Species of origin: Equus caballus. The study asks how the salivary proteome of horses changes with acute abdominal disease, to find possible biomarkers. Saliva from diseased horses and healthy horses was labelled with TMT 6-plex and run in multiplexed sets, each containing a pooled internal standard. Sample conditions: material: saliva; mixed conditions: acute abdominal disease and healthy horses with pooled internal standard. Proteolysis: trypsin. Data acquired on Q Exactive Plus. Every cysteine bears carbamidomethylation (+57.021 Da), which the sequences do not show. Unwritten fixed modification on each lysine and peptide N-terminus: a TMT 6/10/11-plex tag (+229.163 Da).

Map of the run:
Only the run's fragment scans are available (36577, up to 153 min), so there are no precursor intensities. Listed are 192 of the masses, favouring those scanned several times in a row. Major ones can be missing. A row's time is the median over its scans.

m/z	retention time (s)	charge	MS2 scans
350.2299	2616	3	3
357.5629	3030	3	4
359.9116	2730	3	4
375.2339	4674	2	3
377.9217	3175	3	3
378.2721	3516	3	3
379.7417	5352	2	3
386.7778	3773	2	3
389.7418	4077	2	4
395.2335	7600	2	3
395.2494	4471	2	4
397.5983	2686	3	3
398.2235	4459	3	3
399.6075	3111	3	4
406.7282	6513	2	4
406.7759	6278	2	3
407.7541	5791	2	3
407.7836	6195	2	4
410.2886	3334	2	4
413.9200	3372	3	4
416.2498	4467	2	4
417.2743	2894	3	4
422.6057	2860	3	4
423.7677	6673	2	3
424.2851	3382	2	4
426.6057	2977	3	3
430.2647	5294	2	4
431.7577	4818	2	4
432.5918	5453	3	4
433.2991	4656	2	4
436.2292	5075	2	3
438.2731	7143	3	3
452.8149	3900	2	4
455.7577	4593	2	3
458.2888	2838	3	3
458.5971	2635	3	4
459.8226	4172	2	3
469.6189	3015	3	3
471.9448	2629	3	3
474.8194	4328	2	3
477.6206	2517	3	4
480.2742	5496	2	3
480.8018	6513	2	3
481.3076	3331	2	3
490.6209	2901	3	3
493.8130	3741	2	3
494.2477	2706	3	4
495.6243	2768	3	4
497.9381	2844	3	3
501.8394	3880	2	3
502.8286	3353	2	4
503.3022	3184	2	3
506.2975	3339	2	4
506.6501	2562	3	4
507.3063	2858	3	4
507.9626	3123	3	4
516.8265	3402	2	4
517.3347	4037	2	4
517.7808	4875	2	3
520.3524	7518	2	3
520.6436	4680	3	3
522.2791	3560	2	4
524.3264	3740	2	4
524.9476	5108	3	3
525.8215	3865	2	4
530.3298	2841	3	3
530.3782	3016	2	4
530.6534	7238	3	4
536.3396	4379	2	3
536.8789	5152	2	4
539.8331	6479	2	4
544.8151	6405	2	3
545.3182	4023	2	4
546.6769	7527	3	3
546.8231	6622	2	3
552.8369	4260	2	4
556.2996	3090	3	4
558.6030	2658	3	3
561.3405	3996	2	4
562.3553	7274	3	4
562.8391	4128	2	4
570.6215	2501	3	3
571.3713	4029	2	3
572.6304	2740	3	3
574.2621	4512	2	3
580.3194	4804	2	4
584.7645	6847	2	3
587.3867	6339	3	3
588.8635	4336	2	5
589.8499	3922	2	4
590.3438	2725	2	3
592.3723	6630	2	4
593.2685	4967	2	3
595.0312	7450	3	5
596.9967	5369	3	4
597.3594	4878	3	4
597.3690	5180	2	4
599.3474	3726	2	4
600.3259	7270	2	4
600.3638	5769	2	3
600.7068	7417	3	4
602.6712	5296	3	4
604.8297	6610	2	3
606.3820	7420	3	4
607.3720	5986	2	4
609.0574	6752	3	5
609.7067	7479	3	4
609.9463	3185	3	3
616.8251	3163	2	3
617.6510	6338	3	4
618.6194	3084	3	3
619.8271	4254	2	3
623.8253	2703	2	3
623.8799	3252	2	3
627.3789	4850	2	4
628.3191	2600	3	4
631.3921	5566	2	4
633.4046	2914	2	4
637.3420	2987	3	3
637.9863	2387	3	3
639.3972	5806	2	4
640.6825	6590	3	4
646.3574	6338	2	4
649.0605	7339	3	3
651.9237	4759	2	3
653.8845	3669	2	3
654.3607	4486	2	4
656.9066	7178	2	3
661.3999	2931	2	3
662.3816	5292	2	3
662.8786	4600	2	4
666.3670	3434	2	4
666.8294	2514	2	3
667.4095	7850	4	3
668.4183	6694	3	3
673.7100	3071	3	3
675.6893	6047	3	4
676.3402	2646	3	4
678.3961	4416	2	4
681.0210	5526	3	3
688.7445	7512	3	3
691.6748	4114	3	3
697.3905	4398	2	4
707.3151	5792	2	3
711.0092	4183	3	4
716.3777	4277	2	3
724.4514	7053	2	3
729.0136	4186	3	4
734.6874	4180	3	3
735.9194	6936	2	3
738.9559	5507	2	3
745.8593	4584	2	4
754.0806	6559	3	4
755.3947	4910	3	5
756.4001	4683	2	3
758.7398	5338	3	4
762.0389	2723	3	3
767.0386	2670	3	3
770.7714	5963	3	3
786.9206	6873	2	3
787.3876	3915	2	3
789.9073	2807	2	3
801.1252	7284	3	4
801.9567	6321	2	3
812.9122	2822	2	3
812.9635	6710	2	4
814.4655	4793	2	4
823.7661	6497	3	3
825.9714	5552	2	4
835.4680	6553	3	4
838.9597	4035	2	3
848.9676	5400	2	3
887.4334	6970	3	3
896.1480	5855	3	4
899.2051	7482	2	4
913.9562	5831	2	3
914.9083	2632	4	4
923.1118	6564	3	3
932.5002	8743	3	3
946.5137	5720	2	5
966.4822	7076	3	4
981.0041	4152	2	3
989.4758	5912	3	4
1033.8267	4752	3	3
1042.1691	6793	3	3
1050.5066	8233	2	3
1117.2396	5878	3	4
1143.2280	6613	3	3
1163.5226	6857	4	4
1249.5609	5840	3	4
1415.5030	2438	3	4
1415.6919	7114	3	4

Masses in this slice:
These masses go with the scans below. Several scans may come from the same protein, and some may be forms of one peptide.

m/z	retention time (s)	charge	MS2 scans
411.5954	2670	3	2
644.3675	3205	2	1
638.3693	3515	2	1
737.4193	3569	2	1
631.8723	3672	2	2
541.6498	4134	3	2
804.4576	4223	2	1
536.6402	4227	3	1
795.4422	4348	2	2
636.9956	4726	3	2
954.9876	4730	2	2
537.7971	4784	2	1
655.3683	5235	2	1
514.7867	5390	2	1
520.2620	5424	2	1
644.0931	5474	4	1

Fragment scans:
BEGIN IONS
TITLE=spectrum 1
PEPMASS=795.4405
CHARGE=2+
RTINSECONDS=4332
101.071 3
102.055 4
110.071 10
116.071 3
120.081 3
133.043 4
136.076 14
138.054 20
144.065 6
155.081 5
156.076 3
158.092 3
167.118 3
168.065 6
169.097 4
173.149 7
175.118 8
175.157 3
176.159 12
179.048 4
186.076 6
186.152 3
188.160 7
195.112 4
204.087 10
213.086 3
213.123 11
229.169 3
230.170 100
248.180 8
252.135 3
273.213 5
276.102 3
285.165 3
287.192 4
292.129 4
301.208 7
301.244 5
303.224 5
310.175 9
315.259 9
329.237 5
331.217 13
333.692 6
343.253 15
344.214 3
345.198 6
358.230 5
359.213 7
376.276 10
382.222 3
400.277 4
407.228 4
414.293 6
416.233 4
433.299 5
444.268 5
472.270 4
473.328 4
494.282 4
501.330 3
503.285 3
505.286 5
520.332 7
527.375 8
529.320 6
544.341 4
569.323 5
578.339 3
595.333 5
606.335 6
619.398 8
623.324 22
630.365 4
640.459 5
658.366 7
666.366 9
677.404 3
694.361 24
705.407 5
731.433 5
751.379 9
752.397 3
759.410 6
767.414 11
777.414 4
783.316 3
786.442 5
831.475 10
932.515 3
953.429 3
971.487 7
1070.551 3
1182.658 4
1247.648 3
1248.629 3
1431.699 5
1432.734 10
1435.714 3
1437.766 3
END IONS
Proposed peptide: LGEETPDVSGK [near certain, 99%]
Peak identities:
- 102.055: Imm-E
- 230.170: tag ion
- 315.259: a(1)
- 343.253: b(1)
- 376.276: y(1)
- 400.277: b(2)
- 433.299: y(2)
- 501.330: a(3)
- 520.332: y(3)
- 529.320: b(3)
- 619.398: y(4)
- 630.365: a(4)
- 658.366: b(4)
- 759.410: b(5)
- 786.442: p-H2O++
- 831.475: y(6)
- 932.515: y(7)
- 971.487: b(7)
- 1070.551: b(8)
- 1247.648: y(10)

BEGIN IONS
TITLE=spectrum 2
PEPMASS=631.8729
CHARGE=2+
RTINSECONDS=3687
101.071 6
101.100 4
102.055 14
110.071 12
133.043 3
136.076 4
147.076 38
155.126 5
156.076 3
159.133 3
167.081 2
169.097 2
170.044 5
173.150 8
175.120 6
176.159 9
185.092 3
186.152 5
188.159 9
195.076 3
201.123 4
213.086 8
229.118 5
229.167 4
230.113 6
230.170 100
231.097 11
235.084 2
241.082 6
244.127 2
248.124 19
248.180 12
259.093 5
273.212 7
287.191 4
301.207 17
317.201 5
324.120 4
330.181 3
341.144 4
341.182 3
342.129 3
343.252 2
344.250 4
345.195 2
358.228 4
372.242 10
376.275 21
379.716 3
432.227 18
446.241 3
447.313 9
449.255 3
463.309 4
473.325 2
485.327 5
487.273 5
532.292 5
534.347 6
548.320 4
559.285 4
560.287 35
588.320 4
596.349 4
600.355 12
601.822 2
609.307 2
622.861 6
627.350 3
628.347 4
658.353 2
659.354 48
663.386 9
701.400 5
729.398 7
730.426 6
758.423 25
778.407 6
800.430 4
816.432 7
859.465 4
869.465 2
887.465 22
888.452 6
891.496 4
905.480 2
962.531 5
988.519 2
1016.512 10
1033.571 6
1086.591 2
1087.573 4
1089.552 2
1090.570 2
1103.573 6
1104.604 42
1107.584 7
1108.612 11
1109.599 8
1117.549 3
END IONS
Proposed peptide: AAIDEASK [near certain, 99%]
Peak identities:
- 102.055: Imm-E
- 230.170: tag ion
- 273.212: a(1)
- 301.207: b(1)
- 344.250: a(2)
- 372.242: b(2)
- 376.275: y(1)
- 463.309: y(2)
- 485.327: b(3)
- 534.347: y(3)
- 600.355: b(4)
- 622.861: p-H2O++
- 663.386: y(4)
- 701.400: a(5)
- 729.398: b(5)
- 778.407: y(5)
- 800.430: b(6)
- 859.465: a(7)
- 869.465: b(7)-H2O
- 887.465: b(7)
- 891.496: y(6)
- 962.531: y(7)

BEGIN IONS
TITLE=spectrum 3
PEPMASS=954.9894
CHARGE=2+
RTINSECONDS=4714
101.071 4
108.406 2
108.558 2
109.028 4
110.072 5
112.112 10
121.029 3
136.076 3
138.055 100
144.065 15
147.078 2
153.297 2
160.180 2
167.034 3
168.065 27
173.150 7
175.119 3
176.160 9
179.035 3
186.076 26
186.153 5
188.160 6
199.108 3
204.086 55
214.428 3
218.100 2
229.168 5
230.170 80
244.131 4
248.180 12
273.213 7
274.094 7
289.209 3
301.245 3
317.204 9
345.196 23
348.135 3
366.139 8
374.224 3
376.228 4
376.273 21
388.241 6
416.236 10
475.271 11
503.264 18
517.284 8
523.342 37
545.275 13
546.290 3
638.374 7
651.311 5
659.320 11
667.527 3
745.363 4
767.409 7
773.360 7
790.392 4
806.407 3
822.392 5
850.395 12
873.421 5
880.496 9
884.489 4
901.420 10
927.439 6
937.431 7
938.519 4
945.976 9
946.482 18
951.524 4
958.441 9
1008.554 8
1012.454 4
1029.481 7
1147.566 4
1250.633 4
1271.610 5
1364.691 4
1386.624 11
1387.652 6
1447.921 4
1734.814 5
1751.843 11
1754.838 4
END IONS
Proposed peptide: DAENNQGALEDFK [near certain, 99%]
Peak identities:
- 101.071: Imm-Q
- 230.170: tag ion
- 317.204: a(1)
- 345.196: b(1)
- 376.273: y(1)
- 388.241: a(2)
- 416.236: b(2)
- 517.284: a(3)
- 523.342: y(2)
- 545.275: b(3)
- 638.374: y(3)
- 659.320: b(4)
- 745.363: a(5)
- 767.409: y(4)
- 773.360: b(5)
- 873.421: a(6)
- 880.496: y(5)
- 901.420: b(6)
- 945.976: p-H2O++
- 946.482: p-NH3++
- 951.524: y(6)
- 958.441: b(7)
- 1008.554: y(7)
- 1012.454: b(8)-NH3
- 1029.481: b(8)
- 1271.610: b(10)
- 1364.691: y(10)
- 1386.624: b(11)

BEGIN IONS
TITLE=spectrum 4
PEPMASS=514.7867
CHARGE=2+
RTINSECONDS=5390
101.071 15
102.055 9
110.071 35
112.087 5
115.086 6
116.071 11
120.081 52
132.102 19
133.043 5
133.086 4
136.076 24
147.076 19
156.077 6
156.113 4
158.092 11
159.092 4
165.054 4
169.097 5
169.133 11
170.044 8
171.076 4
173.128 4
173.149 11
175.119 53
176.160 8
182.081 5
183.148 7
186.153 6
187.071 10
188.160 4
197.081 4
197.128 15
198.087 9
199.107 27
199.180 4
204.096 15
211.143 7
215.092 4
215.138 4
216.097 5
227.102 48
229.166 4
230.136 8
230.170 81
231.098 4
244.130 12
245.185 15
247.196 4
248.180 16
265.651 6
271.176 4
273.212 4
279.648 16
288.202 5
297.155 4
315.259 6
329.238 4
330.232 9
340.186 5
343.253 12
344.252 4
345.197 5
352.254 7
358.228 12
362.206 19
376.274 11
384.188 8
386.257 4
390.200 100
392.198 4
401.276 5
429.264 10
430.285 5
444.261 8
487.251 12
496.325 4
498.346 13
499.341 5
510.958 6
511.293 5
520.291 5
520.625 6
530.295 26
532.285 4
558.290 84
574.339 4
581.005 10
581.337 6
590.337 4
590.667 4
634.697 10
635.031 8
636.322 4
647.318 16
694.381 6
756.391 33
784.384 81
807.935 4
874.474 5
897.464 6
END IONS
Proposed peptide: CPAPELL [very likely, 90%]
Peak identities:
- 102.055: Imm-E
- 132.102: y(1)
- 133.043: Imm-C(cam)
- 230.170: tag ion
- 245.185: y(2)
- 340.186: internal PEL
- 362.206: a(1)
- 390.200: b(1)
- 487.251: b(2)
- 530.295: a(3)
- 558.290: b(3)
- 756.391: a(5)
- 784.384: b(5)
- 897.464: b(6)

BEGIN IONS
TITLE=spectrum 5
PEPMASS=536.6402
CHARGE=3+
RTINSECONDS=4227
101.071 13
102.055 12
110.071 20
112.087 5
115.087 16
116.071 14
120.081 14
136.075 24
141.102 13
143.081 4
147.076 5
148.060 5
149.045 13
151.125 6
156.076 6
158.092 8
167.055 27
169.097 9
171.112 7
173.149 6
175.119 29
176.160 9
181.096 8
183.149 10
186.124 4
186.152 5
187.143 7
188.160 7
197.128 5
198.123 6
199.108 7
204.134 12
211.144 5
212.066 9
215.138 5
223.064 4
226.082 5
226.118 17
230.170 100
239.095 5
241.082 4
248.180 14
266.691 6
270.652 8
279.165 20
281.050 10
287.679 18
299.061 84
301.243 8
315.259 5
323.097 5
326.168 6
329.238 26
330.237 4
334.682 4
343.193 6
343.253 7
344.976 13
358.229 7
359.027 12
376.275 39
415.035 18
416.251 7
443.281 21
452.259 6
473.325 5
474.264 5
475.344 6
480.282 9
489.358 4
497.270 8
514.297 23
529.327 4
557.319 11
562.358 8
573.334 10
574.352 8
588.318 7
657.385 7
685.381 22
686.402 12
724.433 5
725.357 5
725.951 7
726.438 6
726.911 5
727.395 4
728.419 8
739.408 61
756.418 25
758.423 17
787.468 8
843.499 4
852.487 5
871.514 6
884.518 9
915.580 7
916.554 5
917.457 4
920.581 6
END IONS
Proposed peptide: VNNQALPQPIER [near certain, 99%]
Peak identities:
- 101.071: Imm-Q
- 102.055: Imm-E
- 112.087: Imm-R-NH3
- 158.092: y(1)-NH3
- 175.119: y(1)
- 230.170: tag ion
- 301.243: a(1)
- 329.238: b(1)
- 443.281: b(2)
- 497.270: y(4)-NH3
- 514.297: y(4)
- 529.327: a(3)
- 557.319: b(3)
- 657.385: a(4)
- 685.381: b(4)
- 728.419: a(5)
- 739.408: y(6)
- 756.418: b(5)
- 852.487: y(7)

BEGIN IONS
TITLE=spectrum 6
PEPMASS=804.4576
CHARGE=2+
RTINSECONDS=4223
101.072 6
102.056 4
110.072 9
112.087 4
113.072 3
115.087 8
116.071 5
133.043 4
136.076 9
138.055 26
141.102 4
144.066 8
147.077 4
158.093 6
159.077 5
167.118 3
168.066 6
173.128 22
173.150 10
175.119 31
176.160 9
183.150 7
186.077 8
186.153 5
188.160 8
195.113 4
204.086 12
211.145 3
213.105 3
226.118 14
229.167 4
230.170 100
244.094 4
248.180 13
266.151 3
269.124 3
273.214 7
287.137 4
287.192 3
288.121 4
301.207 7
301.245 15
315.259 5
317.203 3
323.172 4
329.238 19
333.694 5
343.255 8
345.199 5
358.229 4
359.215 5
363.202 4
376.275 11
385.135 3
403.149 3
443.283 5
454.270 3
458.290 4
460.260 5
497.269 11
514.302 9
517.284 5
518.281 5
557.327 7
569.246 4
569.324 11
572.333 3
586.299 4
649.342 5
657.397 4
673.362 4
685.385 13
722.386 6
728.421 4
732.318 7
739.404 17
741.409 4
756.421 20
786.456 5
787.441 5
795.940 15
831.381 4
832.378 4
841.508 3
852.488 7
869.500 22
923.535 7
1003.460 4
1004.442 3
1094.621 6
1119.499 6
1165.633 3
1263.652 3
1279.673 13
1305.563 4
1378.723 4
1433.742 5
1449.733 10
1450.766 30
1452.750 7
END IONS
Same neutral mass as scan 5, at another charge and at about the same time. The peaks in common include that scan's b(2), b(3), b(4), b(5), y(1), y(4), y(6) and y(7).
Proposed peptide: VNNQALPQPIER [near certain, 99%]
Peak identities:
- 101.072: Imm-Q
- 102.056: Imm-E
- 112.087: Imm-R-NH3
- 158.093: y(1)-NH3
- 175.119: y(1)
- 230.170: tag ion
- 287.137: y(2)-NH3
- 301.245: a(1)
- 323.172: internal PQP
- 329.238: b(1)
- 443.283: b(2)
- 497.269: y(4)-NH3
- 514.302: y(4)
- 517.284: y(9)-H2O++
- 557.327: b(3)
- 685.385: b(4)
- 722.386: y(6)-NH3
- 728.421: a(5)
- 739.404: y(6)
- 756.421: b(5)
- 795.940: p-NH3++
- 841.508: a(6)
- 852.488: y(7)
- 869.500: b(6)
- 923.535: y(8)
- 1094.621: b(8)
- 1165.633: y(10)
- 1279.673: y(11)

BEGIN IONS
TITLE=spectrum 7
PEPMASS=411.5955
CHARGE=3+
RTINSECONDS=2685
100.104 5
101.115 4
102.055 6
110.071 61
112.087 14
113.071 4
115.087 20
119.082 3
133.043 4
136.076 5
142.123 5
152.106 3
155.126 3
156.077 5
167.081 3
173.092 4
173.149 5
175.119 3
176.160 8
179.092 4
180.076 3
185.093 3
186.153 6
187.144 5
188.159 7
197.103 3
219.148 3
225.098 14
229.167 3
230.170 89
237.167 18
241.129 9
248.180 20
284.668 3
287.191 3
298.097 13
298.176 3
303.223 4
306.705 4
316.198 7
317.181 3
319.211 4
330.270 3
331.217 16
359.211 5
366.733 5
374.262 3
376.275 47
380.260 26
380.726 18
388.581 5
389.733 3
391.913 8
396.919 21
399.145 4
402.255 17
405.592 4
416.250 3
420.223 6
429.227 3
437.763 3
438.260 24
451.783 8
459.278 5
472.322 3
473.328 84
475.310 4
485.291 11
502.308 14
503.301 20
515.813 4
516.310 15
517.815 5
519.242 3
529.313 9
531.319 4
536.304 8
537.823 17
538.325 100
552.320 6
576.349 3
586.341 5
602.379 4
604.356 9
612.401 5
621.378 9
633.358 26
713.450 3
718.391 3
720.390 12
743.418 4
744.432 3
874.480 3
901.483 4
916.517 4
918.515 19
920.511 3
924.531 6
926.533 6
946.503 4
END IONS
Proposed peptide: TATTRPK [near certain, 99%]
Peak identities:
- 112.087: Imm-R-NH3
- 230.170: tag ion
- 237.167: y(2)++
- 303.223: a(1)
- 306.705: y(3)-NH3++
- 331.217: b(1)
- 374.262: a(2)
- 376.275: y(1)
- 380.726: b(5)++
- 402.255: b(2)
- 405.592: p-H2O+++
- 451.783: y(6)++
- 473.328: y(2)
- 475.310: a(3)
- 485.291: b(3)-H2O
- 503.301: b(3)
- 586.341: b(4)-H2O
- 612.401: y(3)-NH3
- 713.450: y(4)-NH3
- 743.418: b(5)-NH3

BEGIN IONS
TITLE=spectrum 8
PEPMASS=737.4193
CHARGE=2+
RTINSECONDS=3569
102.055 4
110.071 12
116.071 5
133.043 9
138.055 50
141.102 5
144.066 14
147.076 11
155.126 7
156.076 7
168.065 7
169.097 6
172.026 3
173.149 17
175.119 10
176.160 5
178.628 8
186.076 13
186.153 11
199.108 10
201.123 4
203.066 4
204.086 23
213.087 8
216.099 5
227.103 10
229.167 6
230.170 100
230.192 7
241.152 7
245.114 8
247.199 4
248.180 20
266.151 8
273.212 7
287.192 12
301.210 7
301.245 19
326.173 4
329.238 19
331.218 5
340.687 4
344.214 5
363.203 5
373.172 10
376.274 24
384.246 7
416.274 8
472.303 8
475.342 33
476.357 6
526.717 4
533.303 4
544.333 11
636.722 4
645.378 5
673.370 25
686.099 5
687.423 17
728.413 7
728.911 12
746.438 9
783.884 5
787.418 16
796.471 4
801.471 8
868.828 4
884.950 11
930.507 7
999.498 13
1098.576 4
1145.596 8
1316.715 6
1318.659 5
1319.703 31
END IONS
Proposed peptide: VSQENPDVK [near certain, 99%]
Peak identities:
- 102.055: Imm-E
- 230.170: tag ion
- 301.245: a(1)
- 329.238: b(1)
- 344.214: y(4)++
- 376.274: y(1)
- 416.274: b(2)
- 475.342: y(2)
- 544.333: b(3)
- 645.378: a(4)
- 673.370: b(4)
- 687.423: y(4)
- 728.413: p-H2O++
- 728.911: p-NH3++
- 787.418: b(5)
- 801.471: y(5)
- 930.507: y(6)
- 999.498: b(7)
- 1098.576: b(8)
- 1145.596: y(8)

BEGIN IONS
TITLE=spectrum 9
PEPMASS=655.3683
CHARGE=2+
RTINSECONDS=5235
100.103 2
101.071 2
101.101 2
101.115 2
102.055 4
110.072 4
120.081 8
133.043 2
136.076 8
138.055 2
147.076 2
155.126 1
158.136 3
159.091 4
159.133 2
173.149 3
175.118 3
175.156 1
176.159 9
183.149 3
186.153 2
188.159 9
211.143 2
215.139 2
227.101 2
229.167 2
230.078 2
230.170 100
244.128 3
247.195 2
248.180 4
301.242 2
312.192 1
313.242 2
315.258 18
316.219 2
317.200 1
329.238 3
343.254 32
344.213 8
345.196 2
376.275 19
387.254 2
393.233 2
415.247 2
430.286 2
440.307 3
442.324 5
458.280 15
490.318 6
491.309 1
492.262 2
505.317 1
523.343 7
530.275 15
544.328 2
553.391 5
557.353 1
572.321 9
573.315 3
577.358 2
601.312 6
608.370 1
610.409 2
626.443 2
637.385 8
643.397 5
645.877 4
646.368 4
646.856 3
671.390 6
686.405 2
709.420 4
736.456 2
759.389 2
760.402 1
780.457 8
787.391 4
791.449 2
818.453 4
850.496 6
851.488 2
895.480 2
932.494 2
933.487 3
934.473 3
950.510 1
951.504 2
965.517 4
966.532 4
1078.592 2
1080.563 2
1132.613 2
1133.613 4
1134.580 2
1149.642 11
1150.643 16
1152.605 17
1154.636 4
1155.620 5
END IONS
Proposed peptide: NADAWFK [near certain, 99%]
Peak identities:
- 120.081: Imm-F
- 159.091: Imm-W
- 230.170: tag ion
- 316.219: a(1)
- 344.213: b(1)
- 376.275: y(1)
- 387.254: a(2)
- 415.247: b(2)
- 523.343: y(2)
- 530.275: b(3)
- 573.315: a(4)
- 601.312: b(4)
- 646.368: p-H2O++
- 646.856: p-NH3++
- 709.420: y(3)
- 780.457: y(4)
- 787.391: b(5)
- 895.480: y(5)

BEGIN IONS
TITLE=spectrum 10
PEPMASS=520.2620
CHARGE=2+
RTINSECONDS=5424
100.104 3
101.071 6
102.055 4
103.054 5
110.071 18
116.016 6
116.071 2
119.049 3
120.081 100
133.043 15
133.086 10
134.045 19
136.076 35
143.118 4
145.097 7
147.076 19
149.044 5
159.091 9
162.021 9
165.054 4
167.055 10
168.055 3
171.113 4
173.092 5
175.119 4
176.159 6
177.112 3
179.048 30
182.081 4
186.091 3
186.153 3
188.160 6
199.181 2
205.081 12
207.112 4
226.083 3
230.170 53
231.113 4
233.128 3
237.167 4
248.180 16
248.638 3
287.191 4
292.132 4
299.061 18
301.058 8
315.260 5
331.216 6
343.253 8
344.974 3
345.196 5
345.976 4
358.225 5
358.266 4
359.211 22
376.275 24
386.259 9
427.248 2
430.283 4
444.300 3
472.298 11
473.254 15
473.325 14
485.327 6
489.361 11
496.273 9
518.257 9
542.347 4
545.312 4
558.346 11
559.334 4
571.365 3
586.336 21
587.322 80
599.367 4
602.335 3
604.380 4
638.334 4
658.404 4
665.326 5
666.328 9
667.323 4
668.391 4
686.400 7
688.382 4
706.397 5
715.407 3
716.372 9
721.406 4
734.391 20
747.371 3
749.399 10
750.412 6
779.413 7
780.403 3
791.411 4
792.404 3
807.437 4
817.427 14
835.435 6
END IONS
Proposed peptide: ELDFTAD [near certain, 98%]
Peak identities:
- 102.055: Imm-E
- 120.081: Imm-F
- 134.045: y(1)
- 205.081: y(2)
- 230.170: tag ion
- 331.216: a(1)
- 359.211: b(1)
- 444.300: a(2)
- 472.298: b(2)
- 587.322: b(3)
- 706.397: a(4)
- 734.391: b(4)
- 807.437: a(5)
- 817.427: b(5)-H2O
- 835.435: b(5)

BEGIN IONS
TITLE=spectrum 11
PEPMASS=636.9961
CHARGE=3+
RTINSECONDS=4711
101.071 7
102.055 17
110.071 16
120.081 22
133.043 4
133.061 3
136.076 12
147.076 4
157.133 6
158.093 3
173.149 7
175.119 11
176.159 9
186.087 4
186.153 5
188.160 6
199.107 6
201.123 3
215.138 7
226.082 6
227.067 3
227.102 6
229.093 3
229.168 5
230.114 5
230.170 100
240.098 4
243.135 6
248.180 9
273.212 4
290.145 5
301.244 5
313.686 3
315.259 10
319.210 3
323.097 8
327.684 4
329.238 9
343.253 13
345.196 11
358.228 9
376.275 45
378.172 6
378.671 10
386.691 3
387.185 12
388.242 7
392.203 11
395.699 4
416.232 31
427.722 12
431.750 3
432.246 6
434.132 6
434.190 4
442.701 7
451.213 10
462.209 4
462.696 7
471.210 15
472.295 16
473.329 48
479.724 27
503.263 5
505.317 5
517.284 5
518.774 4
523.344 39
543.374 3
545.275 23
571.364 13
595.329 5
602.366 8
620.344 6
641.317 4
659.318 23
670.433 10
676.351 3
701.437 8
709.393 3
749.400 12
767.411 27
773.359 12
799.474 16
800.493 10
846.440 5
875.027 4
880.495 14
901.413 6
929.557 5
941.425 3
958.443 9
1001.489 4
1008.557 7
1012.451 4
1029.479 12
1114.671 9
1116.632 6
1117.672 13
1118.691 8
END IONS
Same neutral mass as scan 3, in a different charge state and at about the same time. Shared peaks include that scan's b(6), b(7), b(8), y(1), y(2), y(4), y(5) and y(7).
Proposed peptide: DAENNQGALEDFK [near certain, 99%]
Peak identities:
- 101.071: Imm-Q
- 102.055: Imm-E
- 120.081: Imm-F
- 230.170: tag ion
- 345.196: b(1)
- 376.275: y(1)
- 388.242: a(2)
- 416.232: b(2)
- 431.750: y(5)-H2O++
- 517.284: a(3)
- 523.344: y(2)
- 545.275: b(3)
- 659.318: b(4)
- 749.400: y(4)-H2O
- 767.411: y(4)
- 773.359: b(5)
- 880.495: y(5)
- 901.413: b(6)
- 941.425: b(7)-NH3
- 958.443: b(7)
- 1008.557: y(7)
- 1012.451: b(8)-NH3
- 1029.479: b(8)

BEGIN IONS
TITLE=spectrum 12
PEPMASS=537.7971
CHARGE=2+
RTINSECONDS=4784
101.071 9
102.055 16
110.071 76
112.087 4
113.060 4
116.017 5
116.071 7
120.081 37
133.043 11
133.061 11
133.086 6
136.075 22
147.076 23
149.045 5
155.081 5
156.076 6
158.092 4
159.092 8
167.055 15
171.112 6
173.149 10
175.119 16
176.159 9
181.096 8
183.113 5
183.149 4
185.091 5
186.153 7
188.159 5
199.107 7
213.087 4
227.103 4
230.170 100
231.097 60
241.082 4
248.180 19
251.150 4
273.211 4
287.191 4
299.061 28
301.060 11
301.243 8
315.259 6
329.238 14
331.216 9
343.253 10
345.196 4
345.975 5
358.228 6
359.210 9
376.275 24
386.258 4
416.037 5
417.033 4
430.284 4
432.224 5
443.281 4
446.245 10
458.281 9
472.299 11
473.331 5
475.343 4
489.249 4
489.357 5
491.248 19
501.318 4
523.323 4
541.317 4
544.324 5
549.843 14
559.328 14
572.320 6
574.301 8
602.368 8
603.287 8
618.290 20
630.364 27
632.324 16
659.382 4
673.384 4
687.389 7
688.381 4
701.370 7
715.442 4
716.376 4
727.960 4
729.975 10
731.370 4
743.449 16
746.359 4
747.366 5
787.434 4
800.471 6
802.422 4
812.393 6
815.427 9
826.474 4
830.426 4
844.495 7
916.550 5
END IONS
Proposed peptide: VQDGDRR [toss-up, 60%]
Peak identities:
- 101.071: Imm-Q
- 112.087: Imm-R-NH3
- 158.092: y(1)-NH3
- 175.119: y(1)
- 230.170: tag ion
- 301.243: a(1)
- 329.238: b(1)
- 331.216: y(2)
- 446.245: y(3)
- 544.324: a(3)
- 572.320: b(3)
- 618.290: y(5)
- 746.359: y(6)

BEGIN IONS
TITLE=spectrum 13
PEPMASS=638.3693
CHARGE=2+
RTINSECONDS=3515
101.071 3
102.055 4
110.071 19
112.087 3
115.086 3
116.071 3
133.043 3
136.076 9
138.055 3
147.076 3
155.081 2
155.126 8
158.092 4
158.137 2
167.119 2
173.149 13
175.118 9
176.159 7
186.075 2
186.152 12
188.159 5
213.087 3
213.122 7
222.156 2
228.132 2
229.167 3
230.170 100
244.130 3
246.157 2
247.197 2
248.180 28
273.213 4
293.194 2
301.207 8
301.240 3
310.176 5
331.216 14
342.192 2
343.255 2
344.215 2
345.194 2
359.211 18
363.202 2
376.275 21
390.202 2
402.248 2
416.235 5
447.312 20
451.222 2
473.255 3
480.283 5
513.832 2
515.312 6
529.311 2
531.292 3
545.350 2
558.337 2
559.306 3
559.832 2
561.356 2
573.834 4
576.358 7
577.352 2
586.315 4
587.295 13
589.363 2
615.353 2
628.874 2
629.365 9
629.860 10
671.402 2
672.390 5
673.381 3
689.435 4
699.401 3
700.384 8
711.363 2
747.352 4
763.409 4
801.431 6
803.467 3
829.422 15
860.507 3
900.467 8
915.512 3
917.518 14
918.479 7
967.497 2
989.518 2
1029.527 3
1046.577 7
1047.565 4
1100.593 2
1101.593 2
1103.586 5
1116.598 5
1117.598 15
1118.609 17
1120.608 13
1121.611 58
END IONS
Proposed peptide: EGGNLEAK [near certain, 99%]
Peak identities:
- 102.055: Imm-E
- 230.170: tag ion
- 331.216: a(1)
- 359.211: b(1)
- 376.275: y(1)
- 402.248: y(5)++
- 416.235: b(2)
- 447.312: y(2)
- 473.255: b(3)
- 558.337: y(3)-H2O
- 559.306: a(4)
- 576.358: y(3)
- 587.295: b(4)
- 629.365: p-H2O++
- 629.860: p-NH3++
- 672.390: a(5)
- 689.435: y(4)
- 700.384: b(5)
- 801.431: a(6)
- 803.467: y(5)
- 829.422: b(6)
- 860.507: y(6)
- 900.467: b(7)
- 917.518: y(7)

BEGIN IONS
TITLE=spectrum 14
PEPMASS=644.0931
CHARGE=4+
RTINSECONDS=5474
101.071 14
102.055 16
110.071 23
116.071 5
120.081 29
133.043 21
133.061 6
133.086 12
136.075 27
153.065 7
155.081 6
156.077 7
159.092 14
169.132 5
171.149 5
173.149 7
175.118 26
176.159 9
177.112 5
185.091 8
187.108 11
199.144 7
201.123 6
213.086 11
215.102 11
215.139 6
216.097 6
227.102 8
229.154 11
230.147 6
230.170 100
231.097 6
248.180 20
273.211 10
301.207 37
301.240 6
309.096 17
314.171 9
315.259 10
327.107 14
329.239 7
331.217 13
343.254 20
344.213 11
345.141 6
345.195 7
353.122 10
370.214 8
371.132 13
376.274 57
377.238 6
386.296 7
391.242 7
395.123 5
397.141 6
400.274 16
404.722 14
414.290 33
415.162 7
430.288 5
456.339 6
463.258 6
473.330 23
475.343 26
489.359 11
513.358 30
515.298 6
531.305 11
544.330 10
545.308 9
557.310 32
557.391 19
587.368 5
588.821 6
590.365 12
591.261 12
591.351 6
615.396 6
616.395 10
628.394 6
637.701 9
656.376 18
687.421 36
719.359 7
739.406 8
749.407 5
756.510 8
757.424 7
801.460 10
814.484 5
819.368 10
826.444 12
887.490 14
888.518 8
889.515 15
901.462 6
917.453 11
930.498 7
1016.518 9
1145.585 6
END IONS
Compared with scan 8, this peptide measures about 1099.52 Da heavier. The peaks in common include scan 8's y(1), y(2), y(4), y(4)++, y(5), y(6) and y(8).
Proposed peptide: TPEVTCVVVDVSQENPDVK [near certain, 99%]
Peak identities:
- 101.071: Imm-Q
- 102.055: Imm-E
- 133.043: Imm-C(cam)
- 230.170: tag ion
- 314.171: internal VVD
- 331.217: b(1)
- 344.213: y(4)++
- 376.274: y(1)
- 400.274: a(2)
- 475.343: y(2)
- 557.310: b(3)
- 590.365: y(3)
- 656.376: b(4)
- 687.421: y(4)
- 739.406: b(5)-H2O
- 757.424: b(5)
- 801.460: y(5)
- 917.453: b(6)
- 930.498: y(6)
- 1016.518: b(7)
- 1145.585: y(8)

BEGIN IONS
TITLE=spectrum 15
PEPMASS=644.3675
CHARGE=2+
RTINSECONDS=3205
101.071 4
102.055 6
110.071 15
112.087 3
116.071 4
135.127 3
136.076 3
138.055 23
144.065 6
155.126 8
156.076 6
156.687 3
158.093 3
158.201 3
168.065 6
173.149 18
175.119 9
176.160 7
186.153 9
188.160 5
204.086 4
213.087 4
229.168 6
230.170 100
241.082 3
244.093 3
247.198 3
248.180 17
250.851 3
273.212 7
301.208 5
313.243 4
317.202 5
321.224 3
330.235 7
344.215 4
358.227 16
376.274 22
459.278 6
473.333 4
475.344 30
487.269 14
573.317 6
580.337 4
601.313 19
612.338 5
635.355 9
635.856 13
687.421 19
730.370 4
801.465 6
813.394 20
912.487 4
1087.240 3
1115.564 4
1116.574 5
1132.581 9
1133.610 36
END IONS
Compared with scan 8, this peptide measures about 186.10 Da lighter. The peaks in common include scan 8's y(1), y(2), y(4), y(4)++ and y(5). Shifted by that mass: scan 8's b(3) to 358.227 (b(1) here), b(4) to 487.269 (b(2) here), b(5) to 601.313 (b(3) here), b(7) to 813.394 (b(5) here).
Proposed peptide: QENPDVK [very likely, 95%]
Peak identities:
- 101.071: Imm-Q
- 102.055: Imm-E
- 230.170: tag ion
- 330.235: a(1)
- 344.215: y(4)++
- 358.227: b(1)
- 376.274: y(1)
- 459.278: a(2)
- 475.344: y(2)
- 487.269: b(2)
- 573.317: a(3)
- 601.313: b(3)
- 635.856: p-NH3++
- 687.421: y(4)
- 801.465: y(5)
- 813.394: b(5)

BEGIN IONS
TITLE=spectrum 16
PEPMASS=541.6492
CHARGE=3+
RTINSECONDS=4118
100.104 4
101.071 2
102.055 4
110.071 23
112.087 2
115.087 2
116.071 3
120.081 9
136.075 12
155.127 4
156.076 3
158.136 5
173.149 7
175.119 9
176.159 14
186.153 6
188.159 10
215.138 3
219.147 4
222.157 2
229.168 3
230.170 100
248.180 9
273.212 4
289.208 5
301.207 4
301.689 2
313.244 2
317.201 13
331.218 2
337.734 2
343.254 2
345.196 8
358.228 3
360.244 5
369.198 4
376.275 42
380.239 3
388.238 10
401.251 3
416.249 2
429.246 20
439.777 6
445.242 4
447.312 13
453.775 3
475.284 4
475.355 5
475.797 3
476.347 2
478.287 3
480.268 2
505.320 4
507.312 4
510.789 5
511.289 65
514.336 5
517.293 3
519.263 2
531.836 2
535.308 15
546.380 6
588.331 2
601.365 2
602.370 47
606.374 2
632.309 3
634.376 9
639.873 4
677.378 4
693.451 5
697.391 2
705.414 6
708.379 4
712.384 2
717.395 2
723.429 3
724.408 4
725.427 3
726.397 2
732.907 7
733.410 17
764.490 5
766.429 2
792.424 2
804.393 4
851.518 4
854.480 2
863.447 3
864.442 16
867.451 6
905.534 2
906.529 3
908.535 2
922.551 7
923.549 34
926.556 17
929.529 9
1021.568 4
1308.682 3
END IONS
Proposed peptide: DKGFDPEK [near certain, 98%]
Peak identities:
- 102.055: Imm-E
- 120.081: Imm-F
- 230.170: tag ion
- 301.689: y(3)++
- 317.201: a(1)
- 345.196: b(1)
- 376.275: y(1)
- 380.239: b(3)++
- 453.775: b(4)++
- 505.320: y(2)
- 511.289: b(5)++
- 602.370: y(3)
- 639.873: y(7)++
- 677.378: internal KGFD
- 717.395: y(4)
- 1021.568: b(5)

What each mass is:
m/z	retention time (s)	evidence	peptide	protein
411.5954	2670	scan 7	TATTRPK	IGHC1
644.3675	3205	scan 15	QENPDVK	IGHC1
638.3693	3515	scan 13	EGGNLEAK	LCN1
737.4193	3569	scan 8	VSQENPDVK	IGHC1
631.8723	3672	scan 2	AAIDEASK	APOA1 of Bos taurus, a contaminant
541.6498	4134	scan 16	DKGFDPEK	LCN1
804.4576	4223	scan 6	VNNQALPQPIER	IGHC1
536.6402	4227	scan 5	VNNQALPQPIER	IGHC1
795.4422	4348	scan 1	LGEETPDVSGK	LCN1
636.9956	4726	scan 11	DAENNQGALEDFK	LCN1
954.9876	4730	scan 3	DAENNQGALEDFK	LCN1
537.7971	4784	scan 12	VQDGDRR (uncertain)	Complement C3 (A0A9L0RG95), if the peptide is right
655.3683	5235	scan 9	NADAWFK	EF-hand domain-containing protein (A0A3Q2I6I4)
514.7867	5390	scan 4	CPAPELL	IGHC1
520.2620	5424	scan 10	ELDFTAD	EF-hand domain-containing protein (A0A3Q2I6I4)
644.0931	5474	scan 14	TPEVTCVVVDVSQENPDVK	IGHC1

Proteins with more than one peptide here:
- Scans 1, 3, 11, 13 and 16: 4 peptides of Lipocalin 1 (LCN1, A0A3Q2H6B9). These scans cover residues 24-34, 63-70, 137-149 and 154-161 of its 176 residues.
- Scans 4, 5, 6, 7, 8, 14 and 15: 6 peptides of Immunoglobulin gamma 1 heavy chain constant region (IGHC1, Q95M34). These scans cover residues 117-123, 144-162, 174-180 and 211-222 of its 337 residues.
- Scans 9 and 10: 2 peptides of EF-hand domain-containing protein (A0A3Q2I6I4). These scans cover residues 191-204 of its 230 residues.